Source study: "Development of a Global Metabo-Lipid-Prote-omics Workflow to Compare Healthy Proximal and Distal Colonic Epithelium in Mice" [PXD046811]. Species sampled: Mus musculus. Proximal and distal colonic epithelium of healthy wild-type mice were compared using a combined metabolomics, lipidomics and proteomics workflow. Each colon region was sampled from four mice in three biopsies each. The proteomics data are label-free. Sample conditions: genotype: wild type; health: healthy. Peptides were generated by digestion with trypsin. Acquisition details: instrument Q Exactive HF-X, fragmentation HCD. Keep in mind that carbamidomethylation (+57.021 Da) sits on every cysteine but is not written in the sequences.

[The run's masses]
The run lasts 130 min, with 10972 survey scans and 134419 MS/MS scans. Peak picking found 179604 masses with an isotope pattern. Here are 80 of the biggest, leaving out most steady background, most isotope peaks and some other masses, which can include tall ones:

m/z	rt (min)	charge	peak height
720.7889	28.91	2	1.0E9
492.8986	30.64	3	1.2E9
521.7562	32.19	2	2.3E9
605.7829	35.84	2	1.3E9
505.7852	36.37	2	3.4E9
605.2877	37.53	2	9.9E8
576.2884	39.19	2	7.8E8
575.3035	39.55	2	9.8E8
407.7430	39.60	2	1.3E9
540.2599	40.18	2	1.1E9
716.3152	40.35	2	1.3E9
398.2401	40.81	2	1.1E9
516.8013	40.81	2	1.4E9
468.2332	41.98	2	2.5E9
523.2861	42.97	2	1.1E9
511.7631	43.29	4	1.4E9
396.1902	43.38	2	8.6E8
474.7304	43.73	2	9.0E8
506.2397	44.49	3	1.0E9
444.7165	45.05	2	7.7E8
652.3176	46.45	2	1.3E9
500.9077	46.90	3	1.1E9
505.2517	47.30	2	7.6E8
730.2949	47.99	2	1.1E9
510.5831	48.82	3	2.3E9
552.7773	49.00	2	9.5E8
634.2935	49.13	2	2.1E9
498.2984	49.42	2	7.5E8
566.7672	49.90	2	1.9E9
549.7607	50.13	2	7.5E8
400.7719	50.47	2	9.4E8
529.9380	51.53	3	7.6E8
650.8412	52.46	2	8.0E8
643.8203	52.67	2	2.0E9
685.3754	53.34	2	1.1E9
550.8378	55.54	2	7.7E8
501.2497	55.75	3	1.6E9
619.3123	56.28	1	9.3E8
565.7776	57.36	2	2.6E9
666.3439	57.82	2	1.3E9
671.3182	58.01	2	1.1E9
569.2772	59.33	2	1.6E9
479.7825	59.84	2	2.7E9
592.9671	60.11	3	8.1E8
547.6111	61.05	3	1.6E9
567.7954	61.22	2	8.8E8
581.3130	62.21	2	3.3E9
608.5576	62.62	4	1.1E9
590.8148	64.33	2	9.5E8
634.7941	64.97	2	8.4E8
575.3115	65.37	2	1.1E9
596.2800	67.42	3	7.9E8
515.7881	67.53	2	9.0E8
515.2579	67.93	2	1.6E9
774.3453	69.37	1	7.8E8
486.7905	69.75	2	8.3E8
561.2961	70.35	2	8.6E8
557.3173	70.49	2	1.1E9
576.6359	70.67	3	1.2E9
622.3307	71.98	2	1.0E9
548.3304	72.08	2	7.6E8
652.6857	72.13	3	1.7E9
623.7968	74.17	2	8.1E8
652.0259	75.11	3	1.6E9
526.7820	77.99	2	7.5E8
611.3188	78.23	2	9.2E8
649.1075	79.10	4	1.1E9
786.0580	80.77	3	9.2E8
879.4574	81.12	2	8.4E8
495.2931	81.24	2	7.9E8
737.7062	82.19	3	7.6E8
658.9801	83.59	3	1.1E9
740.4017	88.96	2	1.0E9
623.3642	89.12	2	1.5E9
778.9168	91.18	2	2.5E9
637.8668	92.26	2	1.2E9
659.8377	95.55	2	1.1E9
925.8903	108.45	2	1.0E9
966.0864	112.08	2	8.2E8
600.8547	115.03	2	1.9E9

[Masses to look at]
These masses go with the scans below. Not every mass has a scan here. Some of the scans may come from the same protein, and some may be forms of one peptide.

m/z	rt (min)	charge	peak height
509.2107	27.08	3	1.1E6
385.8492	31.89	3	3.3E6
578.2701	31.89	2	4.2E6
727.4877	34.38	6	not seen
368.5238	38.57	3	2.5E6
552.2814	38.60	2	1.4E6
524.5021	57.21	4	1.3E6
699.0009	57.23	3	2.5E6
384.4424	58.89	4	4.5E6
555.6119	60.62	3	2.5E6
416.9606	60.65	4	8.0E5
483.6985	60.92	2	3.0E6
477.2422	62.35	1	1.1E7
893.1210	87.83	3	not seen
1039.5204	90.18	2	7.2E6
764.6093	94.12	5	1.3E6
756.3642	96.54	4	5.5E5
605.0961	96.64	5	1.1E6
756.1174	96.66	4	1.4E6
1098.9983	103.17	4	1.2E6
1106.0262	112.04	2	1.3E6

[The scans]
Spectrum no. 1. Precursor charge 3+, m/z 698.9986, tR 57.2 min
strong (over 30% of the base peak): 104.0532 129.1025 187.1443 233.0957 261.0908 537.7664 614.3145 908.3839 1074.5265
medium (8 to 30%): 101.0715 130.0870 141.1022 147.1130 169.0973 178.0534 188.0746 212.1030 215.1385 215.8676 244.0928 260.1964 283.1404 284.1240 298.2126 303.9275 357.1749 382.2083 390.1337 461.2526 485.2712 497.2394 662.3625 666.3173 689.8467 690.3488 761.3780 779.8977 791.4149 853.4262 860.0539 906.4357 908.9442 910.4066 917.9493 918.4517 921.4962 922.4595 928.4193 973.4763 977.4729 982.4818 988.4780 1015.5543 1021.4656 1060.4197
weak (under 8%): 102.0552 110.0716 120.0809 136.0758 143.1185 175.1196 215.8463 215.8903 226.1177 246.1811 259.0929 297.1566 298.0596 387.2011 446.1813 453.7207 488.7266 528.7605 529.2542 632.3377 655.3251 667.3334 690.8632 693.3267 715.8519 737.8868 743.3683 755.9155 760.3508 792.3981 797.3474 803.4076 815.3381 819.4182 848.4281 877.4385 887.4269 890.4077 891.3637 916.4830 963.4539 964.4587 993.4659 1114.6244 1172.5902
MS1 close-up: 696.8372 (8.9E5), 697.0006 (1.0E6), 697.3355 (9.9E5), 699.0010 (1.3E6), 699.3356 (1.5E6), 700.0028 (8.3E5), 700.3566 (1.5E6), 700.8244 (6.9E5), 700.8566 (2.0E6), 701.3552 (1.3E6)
Ranked matches:
1. MEEFKDQLPADECNKLK	0.99
Annotation: imm Q (101.0715), imm E (102.0552), imm M (104.0532), imm F (120.0809), y1-18 (129.1025), y1-17 (130.0870), internal-PA-28 (141.1022), y1 (147.1130), internal-PA (169.0973), a2 (233.0957), internal-DQ (244.0928), internal-EE (259.0929), y2 (260.1964), b2 (261.0908), internal-PAD (284.1240), internal-DQL (357.1749), y6-18^2+ (387.2011), b3 (390.1337), b7-17^2+ (446.1813), y7^2+ (453.7207), internal-KDQL (485.2712), y9-18^2+ (528.7605), y9-17^2+ (529.2542), y9^2+ (537.7664), y5 (662.3625), p-17^3+ (693.3267), y12^2+ (715.8519), y13^2+ (779.8977), y6 (791.4149), y14^2+ (853.4262), b7-17 (891.3637), y7 (906.4357), b7 (908.3839), y15-18^2+ (908.9442), y15^2+ (917.9493), y15^2+ 13C (918.4517), y16-18^2+ (973.4763), y8 (977.4729), y16^2+ (982.4818), a8 (993.4659), b8 (1021.4656), y9 (1074.5265)
Probably co-isolated: NPAVVLHGYEAVK (2+), giving b2 (212.1030), y2 (246.1811), b3 (283.1404), b4 (382.2083), y7 (803.4076), y9 (1015.5543), y10 (1114.6244)

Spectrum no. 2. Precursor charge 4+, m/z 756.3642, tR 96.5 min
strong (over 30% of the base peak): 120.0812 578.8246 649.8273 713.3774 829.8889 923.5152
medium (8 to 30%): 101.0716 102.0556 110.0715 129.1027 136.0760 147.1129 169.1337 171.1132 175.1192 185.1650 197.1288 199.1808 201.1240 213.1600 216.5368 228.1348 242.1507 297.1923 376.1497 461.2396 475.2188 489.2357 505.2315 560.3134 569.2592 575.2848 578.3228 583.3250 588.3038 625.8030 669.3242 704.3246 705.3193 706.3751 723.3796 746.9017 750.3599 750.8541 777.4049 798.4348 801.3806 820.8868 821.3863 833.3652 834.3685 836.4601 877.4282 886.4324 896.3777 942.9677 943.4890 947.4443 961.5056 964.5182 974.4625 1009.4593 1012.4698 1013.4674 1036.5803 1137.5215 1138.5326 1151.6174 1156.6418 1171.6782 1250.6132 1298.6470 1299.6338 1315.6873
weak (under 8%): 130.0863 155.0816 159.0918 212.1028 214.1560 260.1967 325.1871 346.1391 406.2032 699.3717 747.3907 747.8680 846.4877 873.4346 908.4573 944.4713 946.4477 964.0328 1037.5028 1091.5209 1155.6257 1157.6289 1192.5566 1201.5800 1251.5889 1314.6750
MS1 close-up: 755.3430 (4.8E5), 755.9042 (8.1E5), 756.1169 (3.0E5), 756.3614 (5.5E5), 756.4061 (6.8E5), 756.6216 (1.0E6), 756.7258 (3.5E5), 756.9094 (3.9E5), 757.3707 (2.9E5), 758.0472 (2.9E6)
Ranked matches:
1. WMHPSQELQIIGTYAQTEMGHGTHLR with an M+1 precursor	0.90
Annotation: imm Q (101.0716), imm E (102.0556), imm H (110.0715), imm Y (136.0760), imm W (159.0918), y1 (175.1192), b8^2+ (505.2315), b9^2+ (569.2592), y5 (583.3250), b10^2+ (625.8030), y12^2+ (669.3242), y13^2+ (750.8541), y7 (777.4049), y14^2+ (801.3806), y15-18^2+ (820.8868), y15-17^2+ (821.3863), y15^2+ (829.8889), y16-18^2+ (877.4282), y16^2+ (886.4324), b7 (896.3777), y8 (908.4573), y17^2+ (942.9677), b8 (1009.4593), y9 (1037.5028), b9 (1137.5215), y10 (1138.5326), b10 (1250.6132)

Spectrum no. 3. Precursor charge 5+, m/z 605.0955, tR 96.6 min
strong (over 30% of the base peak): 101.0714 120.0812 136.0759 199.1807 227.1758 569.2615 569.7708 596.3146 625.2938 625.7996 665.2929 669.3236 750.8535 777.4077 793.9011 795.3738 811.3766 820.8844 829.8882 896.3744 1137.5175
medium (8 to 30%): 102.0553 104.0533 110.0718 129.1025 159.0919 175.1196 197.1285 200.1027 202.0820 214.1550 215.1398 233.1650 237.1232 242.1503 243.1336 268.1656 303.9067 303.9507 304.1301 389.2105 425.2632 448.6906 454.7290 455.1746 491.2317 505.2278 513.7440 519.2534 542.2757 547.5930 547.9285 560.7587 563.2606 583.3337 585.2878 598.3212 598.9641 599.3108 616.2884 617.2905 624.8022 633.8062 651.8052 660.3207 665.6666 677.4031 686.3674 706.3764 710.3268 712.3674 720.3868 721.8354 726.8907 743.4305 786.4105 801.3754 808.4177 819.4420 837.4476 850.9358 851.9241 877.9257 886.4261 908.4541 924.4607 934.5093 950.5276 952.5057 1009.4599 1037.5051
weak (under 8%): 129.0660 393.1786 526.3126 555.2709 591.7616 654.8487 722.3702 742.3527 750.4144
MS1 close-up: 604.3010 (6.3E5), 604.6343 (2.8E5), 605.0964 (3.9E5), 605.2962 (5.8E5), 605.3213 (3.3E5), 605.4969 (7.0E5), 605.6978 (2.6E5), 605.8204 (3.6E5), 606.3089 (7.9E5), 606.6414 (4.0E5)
Ranked matches:
1. WMHPSQELQIIGTYAQTEMGHGTHLR	0.99
Annotation: imm Q (101.0714), imm E (102.0553), imm M (104.0533), imm H (110.0718), imm Y (136.0759), imm W (159.0919), y1 (175.1196), internal-II-28 (199.1807), internal-AQ (200.1027), internal-LQ-28 (214.1550), internal-EL-28 (215.1398), internal-II (227.1758), internal-LQ (242.1503), internal-EL (243.1336), y7^2+ (389.2105), internal-GTYA (393.1786), y3 (425.2632), b7^2+ (448.6906), y8^2+ (454.7290), internal-EMGH (455.1746), b8^2+ (505.2278), y9^2+ (519.2534), y4 (526.3126), b9-17^2+ (560.7587), b9^2+ (569.2615), y10^2+ (569.7708), y5 (583.3337), b10-17^2+ (617.2905), y11-18^2+ (624.8022), y11-17^2+ (625.2938), b10^2+ (625.7996), y11^2+ (633.8062), y12-18^2+ (660.3207), y12^2+ (669.3236), y6 (720.3868), y13-17^2+ (742.3527), y13^2+ (750.8535), y7 (777.4077), y14^2+ (801.3754), y15-18^2+ (820.8844), y15^2+ (829.8882), y16-17^2+ (877.9257), y16^2+ (886.4261), b7 (896.3744), y8 (908.4541), b8 (1009.4599), y9 (1037.5051), b9 (1137.5175)

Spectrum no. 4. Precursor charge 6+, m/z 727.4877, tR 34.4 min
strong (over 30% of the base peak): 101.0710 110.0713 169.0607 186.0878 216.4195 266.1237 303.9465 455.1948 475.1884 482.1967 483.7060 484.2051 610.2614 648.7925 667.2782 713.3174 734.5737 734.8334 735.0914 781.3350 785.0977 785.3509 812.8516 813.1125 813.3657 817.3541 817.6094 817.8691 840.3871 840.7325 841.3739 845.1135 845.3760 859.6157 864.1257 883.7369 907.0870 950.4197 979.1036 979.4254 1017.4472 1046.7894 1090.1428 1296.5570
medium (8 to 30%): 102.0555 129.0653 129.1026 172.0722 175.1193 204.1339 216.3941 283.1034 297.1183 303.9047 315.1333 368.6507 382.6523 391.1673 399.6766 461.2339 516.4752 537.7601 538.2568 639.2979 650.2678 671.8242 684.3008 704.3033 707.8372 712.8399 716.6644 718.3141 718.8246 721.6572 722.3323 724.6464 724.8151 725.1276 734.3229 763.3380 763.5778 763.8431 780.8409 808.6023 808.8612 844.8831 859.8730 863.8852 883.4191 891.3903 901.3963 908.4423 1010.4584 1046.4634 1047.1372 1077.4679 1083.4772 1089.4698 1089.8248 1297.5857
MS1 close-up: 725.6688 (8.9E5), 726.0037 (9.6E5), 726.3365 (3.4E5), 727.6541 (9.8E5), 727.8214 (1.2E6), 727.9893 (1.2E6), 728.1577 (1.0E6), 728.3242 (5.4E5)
Ranked matches:
1. HQSEQGNQGQESDSEAEGEDKAAGSKEHIPHTEQQDQEGK	0.90
Annotation: imm Q (101.0710), imm E (102.0555), imm H (110.0713), y1-18 (129.1026), y2 (204.1339), b2 (266.1237), b5-17^2+ (297.1183), b7-17^2+ (382.6523), b7^2+ (391.1673), b8^2+ (455.1948), y4 (461.2339), b9-17^2+ (475.1884), b4 (482.1967), b9^2+ (483.7060), b9^2+ 13C (484.2051), b5 (610.2614), y11^2+ (648.7925), b6 (667.2782), p-17^6+ (724.6464), p-17^6+ 13C (724.8151), b7 (781.3350), y23^3+ (840.3871), y24^3+ (883.4191), y25^3+ (907.0870), y27^3+ (979.1036), y28^3+ (1017.4472), y29^3+ (1046.4634), y29^3+ 13C (1046.7894), y30^3+ (1089.4698), y11 (1296.5570)

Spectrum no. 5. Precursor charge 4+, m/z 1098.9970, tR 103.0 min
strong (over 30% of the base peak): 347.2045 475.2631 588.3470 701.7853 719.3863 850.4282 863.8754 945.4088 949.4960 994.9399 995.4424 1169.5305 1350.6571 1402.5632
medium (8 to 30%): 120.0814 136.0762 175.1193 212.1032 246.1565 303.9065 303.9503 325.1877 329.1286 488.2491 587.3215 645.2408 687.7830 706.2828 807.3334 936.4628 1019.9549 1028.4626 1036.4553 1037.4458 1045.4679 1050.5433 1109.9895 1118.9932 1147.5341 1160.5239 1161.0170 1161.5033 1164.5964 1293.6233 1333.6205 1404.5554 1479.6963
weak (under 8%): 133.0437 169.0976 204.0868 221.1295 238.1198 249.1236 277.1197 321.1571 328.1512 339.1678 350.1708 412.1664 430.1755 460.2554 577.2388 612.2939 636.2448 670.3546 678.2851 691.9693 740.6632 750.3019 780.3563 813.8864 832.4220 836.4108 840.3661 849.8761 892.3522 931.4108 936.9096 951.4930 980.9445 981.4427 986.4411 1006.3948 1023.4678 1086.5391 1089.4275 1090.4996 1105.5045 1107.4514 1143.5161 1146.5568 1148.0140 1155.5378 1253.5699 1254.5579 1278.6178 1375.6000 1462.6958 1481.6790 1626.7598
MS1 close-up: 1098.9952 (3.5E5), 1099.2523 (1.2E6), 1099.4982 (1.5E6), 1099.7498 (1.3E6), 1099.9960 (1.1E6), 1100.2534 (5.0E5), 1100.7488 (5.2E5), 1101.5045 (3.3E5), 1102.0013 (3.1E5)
Ranked matches:
1. MACGGHGYSHSSGIPNIYVTFTPACTFEGENTVMMLQTAR	0.99
Annotation: imm F (120.0814), imm C(cam) (133.0437), imm Y (136.0762), internal-PA (169.0976), y1 (175.1193), internal-PN (212.1032), internal-TF-28 (221.1295), y2 (246.1565), internal-TF (249.1236), internal-FE (277.1197), internal-IPN (325.1877), internal-PAC (329.1286), y3 (347.2045), internal-TFT (350.1708), internal-TPAC (430.1755), y4 (475.2631), internal-PNIY (488.2491), internal-PNIYV (587.3215), y5 (588.3470), b13-18^2+ (636.2448), b13^2+ (645.2408), b14^2+ (701.7853), internal-PACTFE (706.2828), y6 (719.3863), b16^2+ (807.3334), y14^2+ (813.8864), y7-18 (832.4220), y7 (850.4282), b17^2+ (863.8754), b18^2+ (945.4088), y8 (949.4960), b19^2+ (994.9399), b19^2+ 13C (995.4424), y18-17^2+ (1019.9549), y18^2+ (1028.4626), b20-18^2+ (1036.4553), b20^2+ (1045.4679), y9 (1050.5433), b21-18^2+ (1109.9895), b21^2+ (1118.9932), y20-18^2+ (1143.5161), b22-18^2+ (1160.5239), b22-17^2+ (1161.0170), y10 (1164.5964), b22^2+ (1169.5305), b24^2+ (1253.5699), y11 (1293.6233), y12-17 (1333.6205), y12 (1350.6571), b26-17^2+ (1375.6000), b14 (1402.5632), y13 (1479.6963), y14 (1626.7598)

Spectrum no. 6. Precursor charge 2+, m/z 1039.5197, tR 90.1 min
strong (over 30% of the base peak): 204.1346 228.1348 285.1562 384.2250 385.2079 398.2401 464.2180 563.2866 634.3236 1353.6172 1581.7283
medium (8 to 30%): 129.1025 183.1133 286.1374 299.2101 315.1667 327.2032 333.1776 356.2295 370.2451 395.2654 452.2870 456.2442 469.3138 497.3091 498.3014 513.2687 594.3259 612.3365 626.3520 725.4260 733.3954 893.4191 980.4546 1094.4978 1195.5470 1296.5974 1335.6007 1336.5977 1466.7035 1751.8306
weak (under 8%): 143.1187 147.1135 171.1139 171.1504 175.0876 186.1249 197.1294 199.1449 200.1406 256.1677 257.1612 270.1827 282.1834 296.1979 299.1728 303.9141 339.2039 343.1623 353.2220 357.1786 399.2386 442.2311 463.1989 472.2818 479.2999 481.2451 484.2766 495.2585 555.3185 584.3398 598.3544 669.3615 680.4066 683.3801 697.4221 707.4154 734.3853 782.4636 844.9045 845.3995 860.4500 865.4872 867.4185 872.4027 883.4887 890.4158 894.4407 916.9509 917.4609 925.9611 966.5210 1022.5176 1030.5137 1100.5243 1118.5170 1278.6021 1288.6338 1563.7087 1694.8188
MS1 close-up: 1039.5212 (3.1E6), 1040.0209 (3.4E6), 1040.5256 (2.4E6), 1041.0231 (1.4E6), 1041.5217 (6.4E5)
Ranked matches:
1. GAVVGIDLGTTNSCVAVMEGK	0.99
Annotation: y1-18 (129.1025), internal-AV-28 (143.1187), y1 (147.1135), internal-AV (171.1139), internal-VV-28 (171.1504), y2-18 (186.1249), internal-VV (199.1449), a3 (200.1406), y2 (204.1346), b3 (228.1348), internal-VVG (256.1677), internal-AVV (270.1827), a4 (299.2101), y3-18 (315.1667), b4 (327.2032), y3 (333.1776), a5 (356.2295), b5 (384.2250), internal-VGID (385.2079), y4 (464.2180), a6 (469.3138), b6-18 (479.2999), b6 (497.3091), y5 (563.2866), a7 (584.3398), b7-18 (594.3259), b7 (612.3365), y6 (634.3236), a8 (697.4221), b8-18 (707.4154), b8 (725.4260), y7 (733.3954), b10-18 (865.4872), y17-18^2+ (867.4185), b10 (883.4887), y8 (893.4191), y18-18^2+ (916.9509), y18-18^2+ 13C (917.4609), y18^2+ (925.9611), b11-18 (966.5210), y9 (980.4546), p-18^2+ (1030.5137), y10 (1094.4978), y11 (1195.5470), y12 (1296.5974), y13-18 (1335.6007), y13-17 (1336.5977), y13 (1353.6172), y14 (1466.7035), y15-18 (1563.7087), y15 (1581.7283), y16 (1694.8188), y17 (1751.8306)

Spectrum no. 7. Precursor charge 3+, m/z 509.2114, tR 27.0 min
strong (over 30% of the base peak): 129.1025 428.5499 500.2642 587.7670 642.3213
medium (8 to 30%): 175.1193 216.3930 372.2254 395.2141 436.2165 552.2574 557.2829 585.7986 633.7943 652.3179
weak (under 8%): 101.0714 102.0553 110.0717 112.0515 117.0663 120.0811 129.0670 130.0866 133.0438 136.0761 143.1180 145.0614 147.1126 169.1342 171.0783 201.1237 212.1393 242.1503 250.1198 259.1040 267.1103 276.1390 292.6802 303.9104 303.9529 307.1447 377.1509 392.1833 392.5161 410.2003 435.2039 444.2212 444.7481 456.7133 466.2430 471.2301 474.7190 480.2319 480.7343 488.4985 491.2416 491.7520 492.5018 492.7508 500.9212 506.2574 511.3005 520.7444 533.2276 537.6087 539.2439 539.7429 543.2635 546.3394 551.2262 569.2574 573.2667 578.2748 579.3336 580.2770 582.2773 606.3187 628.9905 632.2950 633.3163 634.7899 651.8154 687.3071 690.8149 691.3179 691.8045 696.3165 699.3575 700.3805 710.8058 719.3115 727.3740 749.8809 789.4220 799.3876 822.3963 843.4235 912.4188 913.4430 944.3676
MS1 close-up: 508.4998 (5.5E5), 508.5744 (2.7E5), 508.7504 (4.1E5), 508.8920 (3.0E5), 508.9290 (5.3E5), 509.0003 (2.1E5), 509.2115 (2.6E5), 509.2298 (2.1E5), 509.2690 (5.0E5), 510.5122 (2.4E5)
Ranked matches:
1. EHSAGSCTNFQCK	0.90
Annotation: imm Q (101.0714), a1 (102.0553), imm H (110.0717), imm F (120.0811), y1-18 (129.1025), y1-17 (130.0866), imm C(cam) (133.0438), y1 (147.1126), b2 (267.1103), y2 (307.1447), y3 (435.2039), y9^2+ (551.2262), y4 (582.2773), y5 (696.3165), b9 (944.3676)
Probably co-isolated: SGNYSGHSEGISSSR (3+), giving b2 (145.0614), y1 (175.1193), b3 (259.1040), y4 (436.2165), y6 (606.3187), y8 (822.3963)

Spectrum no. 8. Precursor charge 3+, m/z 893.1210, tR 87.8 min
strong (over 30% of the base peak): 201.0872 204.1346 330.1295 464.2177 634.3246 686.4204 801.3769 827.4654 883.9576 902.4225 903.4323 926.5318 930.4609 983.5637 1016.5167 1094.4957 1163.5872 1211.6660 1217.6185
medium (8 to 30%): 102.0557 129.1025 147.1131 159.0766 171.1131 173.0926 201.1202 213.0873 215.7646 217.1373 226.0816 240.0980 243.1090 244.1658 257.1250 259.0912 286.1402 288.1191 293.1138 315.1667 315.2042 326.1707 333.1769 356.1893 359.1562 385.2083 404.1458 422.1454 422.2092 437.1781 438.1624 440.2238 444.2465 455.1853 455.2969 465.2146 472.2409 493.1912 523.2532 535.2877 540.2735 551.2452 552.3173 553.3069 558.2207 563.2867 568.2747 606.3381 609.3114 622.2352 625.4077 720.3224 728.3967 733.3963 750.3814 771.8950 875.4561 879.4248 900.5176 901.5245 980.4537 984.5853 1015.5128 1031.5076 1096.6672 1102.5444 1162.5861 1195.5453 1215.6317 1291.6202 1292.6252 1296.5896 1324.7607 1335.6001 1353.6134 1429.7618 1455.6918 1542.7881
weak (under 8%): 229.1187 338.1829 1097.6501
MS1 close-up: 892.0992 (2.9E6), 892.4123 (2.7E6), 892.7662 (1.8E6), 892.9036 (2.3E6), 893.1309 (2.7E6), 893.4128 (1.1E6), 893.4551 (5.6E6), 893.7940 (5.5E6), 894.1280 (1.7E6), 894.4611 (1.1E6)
Relative to scan 6, the neutral mass is about 599.32 Da heavier. Shared peaks include scan 6's y5, y6, y7, y9, y10, y11, y12 and y13. Shifted by that mass: scan 6's b3 to 827.4654 (b9 here), b4 to 926.5318 (b10 here), b7 to 1211.6660 (b13 here), b8 to 1324.7607 (b14 here).
Ranked matches:
1. ASEAIKGAVVGIDLGTTNSCVAVMEGK	0.99
Annotation: imm E (102.0557), y1-18 (129.1025), y1 (147.1131), b2 (159.0766), y2 (204.1346), internal-GID (286.1402), b3 (288.1191), y3-18 (315.1667), y3 (333.1769), b8-17^2+ (356.1893), b4 (359.1562), internal-VGID (385.2083), a5 (444.2465), y4 (464.2177), b5 (472.2409), y5 (563.2867), b13^2+ (606.3381), y6 (634.3246), b8 (728.3967), y7 (733.3963), b9 (827.4654), b10 (926.5318), y9 (980.4537), y10 (1094.4957), y11 (1195.5453), b13 (1211.6660), y12 (1296.5896), b14 (1324.7607), y13-18 (1335.6001), y13 (1353.6134)

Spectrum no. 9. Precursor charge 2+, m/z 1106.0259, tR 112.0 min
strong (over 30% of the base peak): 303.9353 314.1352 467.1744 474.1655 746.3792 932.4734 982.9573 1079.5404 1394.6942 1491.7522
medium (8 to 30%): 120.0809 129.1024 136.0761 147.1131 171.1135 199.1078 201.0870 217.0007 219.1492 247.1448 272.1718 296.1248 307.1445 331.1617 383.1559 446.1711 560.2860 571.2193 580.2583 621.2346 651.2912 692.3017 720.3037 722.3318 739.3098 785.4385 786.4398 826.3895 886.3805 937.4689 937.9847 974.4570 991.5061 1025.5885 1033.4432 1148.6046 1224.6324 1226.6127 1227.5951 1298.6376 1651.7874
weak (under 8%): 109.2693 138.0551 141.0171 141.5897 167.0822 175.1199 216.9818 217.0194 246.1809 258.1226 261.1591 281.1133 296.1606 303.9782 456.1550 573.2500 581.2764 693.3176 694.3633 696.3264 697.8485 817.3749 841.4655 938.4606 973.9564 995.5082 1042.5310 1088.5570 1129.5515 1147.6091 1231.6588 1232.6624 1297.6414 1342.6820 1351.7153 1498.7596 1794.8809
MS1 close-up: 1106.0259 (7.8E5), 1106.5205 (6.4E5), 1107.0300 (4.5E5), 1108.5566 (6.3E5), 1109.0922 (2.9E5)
Ranked matches:
1. FVPTDCPPAFFPLAAICCK	0.99
Annotation: imm F (120.0809), y1-18 (129.1024), y1 (147.1131), internal-PT-28 (171.1135), internal-PT (199.1078), a2 (219.1492), b2 (247.1448), internal-PTD-18 (296.1248), y2 (307.1445), internal-PTD (314.1352), y3 (467.1744), internal-PTDC (474.1655), internal-PPAFF (560.2860), internal-PTDCP (571.2193), y4 (580.2583), y5 (651.2912), y12^2+ (697.8485), b6 (720.3037), y6 (722.3318), y13^2+ (746.3792), y14^2+ (826.3895), y8 (932.4734), y17-18^2+ (973.9564), y17-17^2+ (974.4570), y17^2+ (982.9573), y9 (1079.5404), y10 (1226.6127), y11 (1297.6414), y11 13C (1298.6376), y12 (1394.6942), y13 (1491.7522), y14 (1651.7874)

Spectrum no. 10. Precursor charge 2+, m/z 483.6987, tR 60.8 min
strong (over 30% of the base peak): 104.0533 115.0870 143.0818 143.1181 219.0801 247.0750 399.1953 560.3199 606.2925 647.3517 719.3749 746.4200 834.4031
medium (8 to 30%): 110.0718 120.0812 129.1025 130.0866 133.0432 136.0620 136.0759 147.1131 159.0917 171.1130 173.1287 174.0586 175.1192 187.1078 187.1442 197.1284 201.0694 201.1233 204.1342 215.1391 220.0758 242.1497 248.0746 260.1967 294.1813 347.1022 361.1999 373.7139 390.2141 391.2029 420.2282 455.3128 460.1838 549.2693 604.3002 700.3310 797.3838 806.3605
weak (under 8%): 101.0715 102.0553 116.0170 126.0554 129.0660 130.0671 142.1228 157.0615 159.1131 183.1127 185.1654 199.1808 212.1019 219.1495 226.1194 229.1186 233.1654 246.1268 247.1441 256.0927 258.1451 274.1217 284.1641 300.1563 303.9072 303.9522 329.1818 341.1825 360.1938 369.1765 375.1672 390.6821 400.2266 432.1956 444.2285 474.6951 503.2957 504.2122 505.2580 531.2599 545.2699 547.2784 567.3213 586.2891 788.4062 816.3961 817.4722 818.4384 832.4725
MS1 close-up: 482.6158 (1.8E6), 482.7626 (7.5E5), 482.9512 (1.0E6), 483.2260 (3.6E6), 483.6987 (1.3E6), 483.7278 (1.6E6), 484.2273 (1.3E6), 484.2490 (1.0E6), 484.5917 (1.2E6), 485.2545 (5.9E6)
Ranked matches:
1. CSDGWWR	0.90
Annotation: a1 (133.0432), imm W (159.0917), y1 (175.1192), a2 (220.0758), y2 (361.1999), p-18^2+ (474.6951), y3 (547.2784), y4-18 (586.2891), y4 (604.3002), y6 (806.3605)
Probably co-isolated: MDLGECLK (2+), giving y1 (147.1131), b2 (247.0750), y2 (260.1967), y3 (420.2282), y4 (549.2693), y5 (606.2925), y6 (719.3749), y7 (834.4031)

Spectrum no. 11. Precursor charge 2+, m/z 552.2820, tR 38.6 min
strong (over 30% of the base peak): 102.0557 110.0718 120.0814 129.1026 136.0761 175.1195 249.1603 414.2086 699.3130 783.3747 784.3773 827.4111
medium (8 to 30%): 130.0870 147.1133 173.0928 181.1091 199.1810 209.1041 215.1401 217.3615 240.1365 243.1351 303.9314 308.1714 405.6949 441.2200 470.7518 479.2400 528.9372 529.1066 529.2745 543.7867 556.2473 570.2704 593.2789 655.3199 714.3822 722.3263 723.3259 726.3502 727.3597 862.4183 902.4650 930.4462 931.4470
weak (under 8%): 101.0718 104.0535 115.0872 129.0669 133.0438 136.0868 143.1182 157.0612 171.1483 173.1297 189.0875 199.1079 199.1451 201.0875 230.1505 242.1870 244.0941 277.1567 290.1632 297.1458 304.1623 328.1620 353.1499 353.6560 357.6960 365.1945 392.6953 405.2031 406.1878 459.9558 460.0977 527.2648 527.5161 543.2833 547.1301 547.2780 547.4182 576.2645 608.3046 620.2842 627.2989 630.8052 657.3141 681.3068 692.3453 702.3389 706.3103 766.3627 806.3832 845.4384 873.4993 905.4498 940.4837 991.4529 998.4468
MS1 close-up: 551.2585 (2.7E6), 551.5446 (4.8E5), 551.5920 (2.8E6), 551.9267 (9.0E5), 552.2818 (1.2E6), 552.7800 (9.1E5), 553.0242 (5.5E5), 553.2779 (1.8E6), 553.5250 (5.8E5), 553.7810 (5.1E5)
Ranked matches:
1. YIKETYMR	0.99
Annotation: imm E (102.0557), imm M (104.0535), imm Y (136.0761), y1 (175.1195), a2 (249.1603), b2 (277.1567), y6-18^2+ (405.2031), y6-17^2+ (405.6949), y6^2+ (414.2086), y7^2+ (470.7518), p-18^2+ (543.2833), y4 (570.2704), y5-18 (681.3068), y5 (699.3130), y6 (827.4111), y7 (940.4837)
Probably co-isolated: HAVGNNEFGAVDHER (3+), giving b2 (209.1041), y2 (304.1623), b3 (308.1714), b4 (365.1945), y3 (441.2200), b5 (479.2400), y4 (556.2473), b6 (593.2789), y5 (655.3199), b7 (722.3263), y6 (726.3502), y7 (783.3747), y8 (930.4462)

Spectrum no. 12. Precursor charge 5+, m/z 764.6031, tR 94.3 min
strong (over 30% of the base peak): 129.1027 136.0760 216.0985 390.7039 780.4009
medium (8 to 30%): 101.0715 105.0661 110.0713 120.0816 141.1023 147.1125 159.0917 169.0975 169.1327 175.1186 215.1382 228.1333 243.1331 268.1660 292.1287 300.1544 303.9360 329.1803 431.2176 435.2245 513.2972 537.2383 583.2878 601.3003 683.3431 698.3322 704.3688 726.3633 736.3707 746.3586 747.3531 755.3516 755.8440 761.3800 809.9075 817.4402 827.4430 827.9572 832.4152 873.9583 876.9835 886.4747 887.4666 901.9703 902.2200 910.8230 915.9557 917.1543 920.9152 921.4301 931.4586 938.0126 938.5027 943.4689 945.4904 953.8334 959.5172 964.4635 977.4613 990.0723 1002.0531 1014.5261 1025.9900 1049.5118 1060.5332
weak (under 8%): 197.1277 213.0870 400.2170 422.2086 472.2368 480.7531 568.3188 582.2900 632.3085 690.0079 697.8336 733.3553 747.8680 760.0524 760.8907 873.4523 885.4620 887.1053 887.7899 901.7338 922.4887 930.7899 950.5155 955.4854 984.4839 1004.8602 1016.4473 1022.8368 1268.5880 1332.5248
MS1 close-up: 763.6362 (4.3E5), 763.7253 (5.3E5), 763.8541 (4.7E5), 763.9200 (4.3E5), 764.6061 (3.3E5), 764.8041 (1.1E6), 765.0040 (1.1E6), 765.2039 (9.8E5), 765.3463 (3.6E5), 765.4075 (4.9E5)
Ranked matches:
1. SQIALKLGVTADDVKNVIIWGNHSSTQYPDVNHAK	0.90
Annotation: imm Q (101.0715), imm H (110.0713), y1-18 (129.1027), imm Y (136.0760), y1 (147.1125), imm W (159.0917), b2 (216.0985), b3 (329.1803), y7^2+ (390.7039), b4 (400.2170), y8^2+ (472.2368), b5 (513.2972), y5 (568.3188), y6 (683.3431), y13-18^2+ (733.3553), y7 (780.4009), b17^2+ (876.9835), y16^2+ (920.9152), y8 (943.4689), b27^3+ (959.5172), y17^2+ (977.4613), b19^2+ (990.0723)

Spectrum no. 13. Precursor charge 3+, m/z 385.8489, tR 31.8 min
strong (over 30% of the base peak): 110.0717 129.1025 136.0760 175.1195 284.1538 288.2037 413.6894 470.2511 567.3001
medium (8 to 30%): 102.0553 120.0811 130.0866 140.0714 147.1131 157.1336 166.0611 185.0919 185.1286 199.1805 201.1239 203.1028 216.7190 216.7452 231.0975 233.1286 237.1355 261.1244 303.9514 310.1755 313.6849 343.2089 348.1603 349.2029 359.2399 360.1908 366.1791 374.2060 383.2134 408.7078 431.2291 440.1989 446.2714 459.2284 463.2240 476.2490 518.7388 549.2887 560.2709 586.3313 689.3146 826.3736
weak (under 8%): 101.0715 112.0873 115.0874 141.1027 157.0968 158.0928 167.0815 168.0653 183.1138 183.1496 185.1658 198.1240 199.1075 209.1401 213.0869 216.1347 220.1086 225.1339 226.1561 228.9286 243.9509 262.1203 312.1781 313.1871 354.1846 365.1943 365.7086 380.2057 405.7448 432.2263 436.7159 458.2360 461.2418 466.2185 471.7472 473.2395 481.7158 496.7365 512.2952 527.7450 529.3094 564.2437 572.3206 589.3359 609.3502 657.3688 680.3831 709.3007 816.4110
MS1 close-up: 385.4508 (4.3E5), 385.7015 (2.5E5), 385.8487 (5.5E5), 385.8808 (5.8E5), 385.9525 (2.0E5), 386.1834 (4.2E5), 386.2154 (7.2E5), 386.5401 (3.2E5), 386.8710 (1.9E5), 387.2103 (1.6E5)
Ranked matches:
1. TEVHESYYK	0.99
Annotation: imm E (102.0553), imm H (110.0717), y1-18 (129.1025), y1-17 (130.0866), imm Y (136.0760), y1 (147.1131), a2 (203.1028), b2-18 (213.0869), b2 (231.0975), y2 (310.1755), internal-EVH (366.1791), y6^2+ (413.6894), y7^2+ (463.2240), y3 (473.2395), y8-18^2+ (518.7388), y8^2+ (527.7450), y4 (560.2709), y5 (689.3146), y6 (826.3736)
Probably co-isolated: KSPYLPSAHR (3+), giving y1 (175.1195), b2 (216.1347), y2 (312.1781), b3 (313.1871), y3 (383.2134), b4 (476.2490), y5 (567.3001), b5 (589.3359), y6 (680.3831)

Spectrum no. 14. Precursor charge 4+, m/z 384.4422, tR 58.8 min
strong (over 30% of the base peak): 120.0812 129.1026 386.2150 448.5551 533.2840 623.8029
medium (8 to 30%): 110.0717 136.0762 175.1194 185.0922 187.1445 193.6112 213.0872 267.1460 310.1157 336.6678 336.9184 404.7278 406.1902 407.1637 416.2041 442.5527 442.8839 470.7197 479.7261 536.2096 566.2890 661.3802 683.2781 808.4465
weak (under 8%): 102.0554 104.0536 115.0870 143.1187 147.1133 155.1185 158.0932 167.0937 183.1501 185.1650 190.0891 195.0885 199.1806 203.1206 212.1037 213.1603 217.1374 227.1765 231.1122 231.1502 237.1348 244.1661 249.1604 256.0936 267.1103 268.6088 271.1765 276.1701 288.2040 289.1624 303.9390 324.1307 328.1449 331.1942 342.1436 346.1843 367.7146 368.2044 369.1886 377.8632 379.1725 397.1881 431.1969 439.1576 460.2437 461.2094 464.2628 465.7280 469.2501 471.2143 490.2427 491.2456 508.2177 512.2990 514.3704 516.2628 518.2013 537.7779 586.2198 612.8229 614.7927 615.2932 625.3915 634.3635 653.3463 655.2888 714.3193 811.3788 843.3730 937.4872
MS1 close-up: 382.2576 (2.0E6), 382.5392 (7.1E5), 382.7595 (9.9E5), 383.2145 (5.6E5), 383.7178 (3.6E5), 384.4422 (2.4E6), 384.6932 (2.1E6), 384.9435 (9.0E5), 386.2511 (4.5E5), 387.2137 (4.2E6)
Ranked matches:
1. TVHTGVKAYECNR	0.75
Annotation: imm E (102.0554), imm H (110.0717), imm Y (136.0762), y1-17 (158.0932), y1 (175.1194), y2 (289.1624), b11^3+ (416.2041), y7^2+ (470.7197), b11-18^2+ (614.7927), b11-18^2+ 13C (615.2932), b11^2+ (623.8029)

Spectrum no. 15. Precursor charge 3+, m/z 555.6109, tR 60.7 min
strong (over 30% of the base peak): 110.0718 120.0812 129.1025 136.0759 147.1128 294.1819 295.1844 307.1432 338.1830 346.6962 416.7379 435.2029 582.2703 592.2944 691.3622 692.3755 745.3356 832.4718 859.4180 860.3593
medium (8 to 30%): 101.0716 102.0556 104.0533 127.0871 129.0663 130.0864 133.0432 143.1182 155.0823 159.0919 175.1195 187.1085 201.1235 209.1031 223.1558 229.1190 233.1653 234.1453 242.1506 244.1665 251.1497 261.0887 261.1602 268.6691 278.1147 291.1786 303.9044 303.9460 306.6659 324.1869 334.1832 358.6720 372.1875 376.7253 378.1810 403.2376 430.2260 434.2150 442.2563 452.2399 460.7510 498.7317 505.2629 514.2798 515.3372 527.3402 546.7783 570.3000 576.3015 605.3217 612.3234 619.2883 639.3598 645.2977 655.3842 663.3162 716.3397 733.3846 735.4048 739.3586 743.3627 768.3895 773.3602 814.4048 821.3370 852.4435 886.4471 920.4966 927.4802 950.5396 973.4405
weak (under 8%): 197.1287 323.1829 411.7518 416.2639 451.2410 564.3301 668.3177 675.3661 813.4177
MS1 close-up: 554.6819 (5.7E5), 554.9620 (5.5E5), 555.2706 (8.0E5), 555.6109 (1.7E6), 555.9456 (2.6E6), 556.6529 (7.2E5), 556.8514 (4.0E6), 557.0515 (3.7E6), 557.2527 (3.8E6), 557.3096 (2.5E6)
Ranked matches:
1. KGHQLQLDYFGACK	0.99
Annotation: imm Q (101.0716), imm H (110.0718), imm F (120.0812), y1-18 (129.1025), y1-17 (130.0864), imm C(cam) (133.0432), imm Y (136.0759), y1 (147.1128), a3 (295.1844), y2 (307.1432), b3 (323.1829), b6-17^2+ (338.1830), b6^2+ (346.6962), y3 (378.1810), b7^2+ (403.2376), b4-17 (434.2150), y4 (435.2029), b4 (451.2410), b8-17^2+ (452.2399), b8^2+ (460.7510), b5 (564.3301), y5 (582.2703), y11-17^2+ (663.3162), y6 (745.3356), y7 (860.3593), b8 (920.4966), y8 (973.4405)
Probably co-isolated: NRVQNMALYADVSGK (3+), giving y5 (505.2629), y6 (576.3015), b5 (612.3234), y7 (739.3586), b6 (743.3627), b7 (814.4048), y8 (852.4435), b8 (927.4802)

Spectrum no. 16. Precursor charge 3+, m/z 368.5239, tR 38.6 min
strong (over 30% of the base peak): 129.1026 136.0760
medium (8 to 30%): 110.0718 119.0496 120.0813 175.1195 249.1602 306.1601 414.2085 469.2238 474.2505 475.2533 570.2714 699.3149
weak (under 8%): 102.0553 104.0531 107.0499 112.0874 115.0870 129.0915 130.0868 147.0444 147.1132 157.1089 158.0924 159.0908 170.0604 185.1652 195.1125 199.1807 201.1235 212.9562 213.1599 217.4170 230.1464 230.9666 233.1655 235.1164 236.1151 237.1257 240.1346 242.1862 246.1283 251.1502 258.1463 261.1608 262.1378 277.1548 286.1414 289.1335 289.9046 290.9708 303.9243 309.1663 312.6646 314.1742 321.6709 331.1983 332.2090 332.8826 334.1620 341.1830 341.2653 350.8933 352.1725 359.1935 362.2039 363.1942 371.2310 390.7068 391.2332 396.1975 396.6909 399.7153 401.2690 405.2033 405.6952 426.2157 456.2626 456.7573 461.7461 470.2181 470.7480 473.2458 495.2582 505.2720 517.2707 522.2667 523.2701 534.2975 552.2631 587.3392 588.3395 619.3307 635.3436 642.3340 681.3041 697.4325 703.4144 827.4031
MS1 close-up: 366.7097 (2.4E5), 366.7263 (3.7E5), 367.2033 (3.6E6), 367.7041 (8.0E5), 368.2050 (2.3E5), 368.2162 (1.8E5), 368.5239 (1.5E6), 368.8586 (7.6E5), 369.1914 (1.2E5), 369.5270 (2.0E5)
Same neutral mass as scan 11, in a different charge state and at about the same time. The peaks in common include scan 11's b2, y1, y4, y5, y6, y6^2+ and y7^2+.
Ranked matches:
1. YIKETYMR	0.99
Annotation: imm E (102.0553), imm M (104.0531), imm R-17 (112.0874), imm Y (136.0760), y1-18 (157.1089), y1-17 (158.0924), y1 (175.1195), y3^2+ (235.1164), internal-KE-18 (240.1346), internal-IK (242.1862), a2 (249.1602), internal-KE (258.1463), b2 (277.1548), y2-17 (289.1335), y2 (306.1601), b5-18^2+ (309.1663), internal-KET-18 (341.1830), internal-KET (359.1935), internal-IKE (371.2310), y6-18^2+ (405.2033), y6-17^2+ (405.6952), y6^2+ (414.2085), y7-18^2+ (461.7461), y3 (469.2238), y7^2+ (470.7480), b4-17 (517.2707), b4 (534.2975), y4-18 (552.2631), y4 (570.2714), b5 (635.3436), y5-18 (681.3041), y5 (699.3149), y6 (827.4031)

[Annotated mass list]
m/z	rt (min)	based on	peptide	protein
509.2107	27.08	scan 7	EHSAGSCTNFQCK	Sparcl1
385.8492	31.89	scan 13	TEVHESYYK	Acox1
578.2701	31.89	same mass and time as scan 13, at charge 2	TEVHESYYK	Acox1
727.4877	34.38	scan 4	HQSEQGNQGQESDSEAEGEDKAAGSKEHIPHTEQQDQEGK	Sparcl1
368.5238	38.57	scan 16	YIKETYMR	Acox1
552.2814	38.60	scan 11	YIKETYMR	Acox1
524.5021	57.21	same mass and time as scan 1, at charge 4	MEEFKDQLPADECNKLK	Hspa9
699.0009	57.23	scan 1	MEEFKDQLPADECNKLK	Hspa9
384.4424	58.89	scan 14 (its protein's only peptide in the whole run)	TVHTGVKAYECNR (uncertain)	Zfp69, if the peptide is right (rests on one peptide)
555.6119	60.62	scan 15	KGHQLQLDYFGACK	Sparcl1
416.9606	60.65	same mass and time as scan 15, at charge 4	KGHQLQLDYFGACK	Sparcl1
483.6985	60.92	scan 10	CSDGWWR	Nck1 (or a close relative)
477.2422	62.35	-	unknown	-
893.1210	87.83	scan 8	ASEAIKGAVVGIDLGTTNSCVAVMEGK	Hspa9
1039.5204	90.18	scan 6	GAVVGIDLGTTNSCVAVMEGK	Hspa9
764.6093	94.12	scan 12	SQIALKLGVTADDVKNVIIWGNHSSTQYPDVNHAK	Mdh1
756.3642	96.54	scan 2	WMHPSQELQIIGTYAQTEMGHGTHLR with an M+1 precursor	Acox1
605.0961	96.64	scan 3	WMHPSQELQIIGTYAQTEMGHGTHLR	Acox1
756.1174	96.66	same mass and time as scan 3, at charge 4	WMHPSQELQIIGTYAQTEMGHGTHLR	Acox1
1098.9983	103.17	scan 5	MACGGHGYSHSSGIPNIYVTFTPACTFEGENTVMMLQTAR	Acox1
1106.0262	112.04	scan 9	FVPTDCPPAFFPLAAICCK	Limk2

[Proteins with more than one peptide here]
- Scans 1, 6 and 8: 3 peptides of Stress-70 protein, mitochondrial (Hspa9, P38647). These scans cover residues 47-73 and 596-612 of its 679 residues.
- Scans 2, 3, 5, 11, 13 and 16: 4 peptides of Peroxisomal acyl-coenzyme A oxidase 1 (Acox1, Q9R0H0). These scans cover residues 123-148, 347-354, 394-433 and 644-652 of its 661 residues.
- Scans 4, 7 and 15: 3 peptides of SPARC-like protein 1 (Sparcl1, P70663). These scans cover residues 259-298, 413-425 and 483-496 of its 650 residues.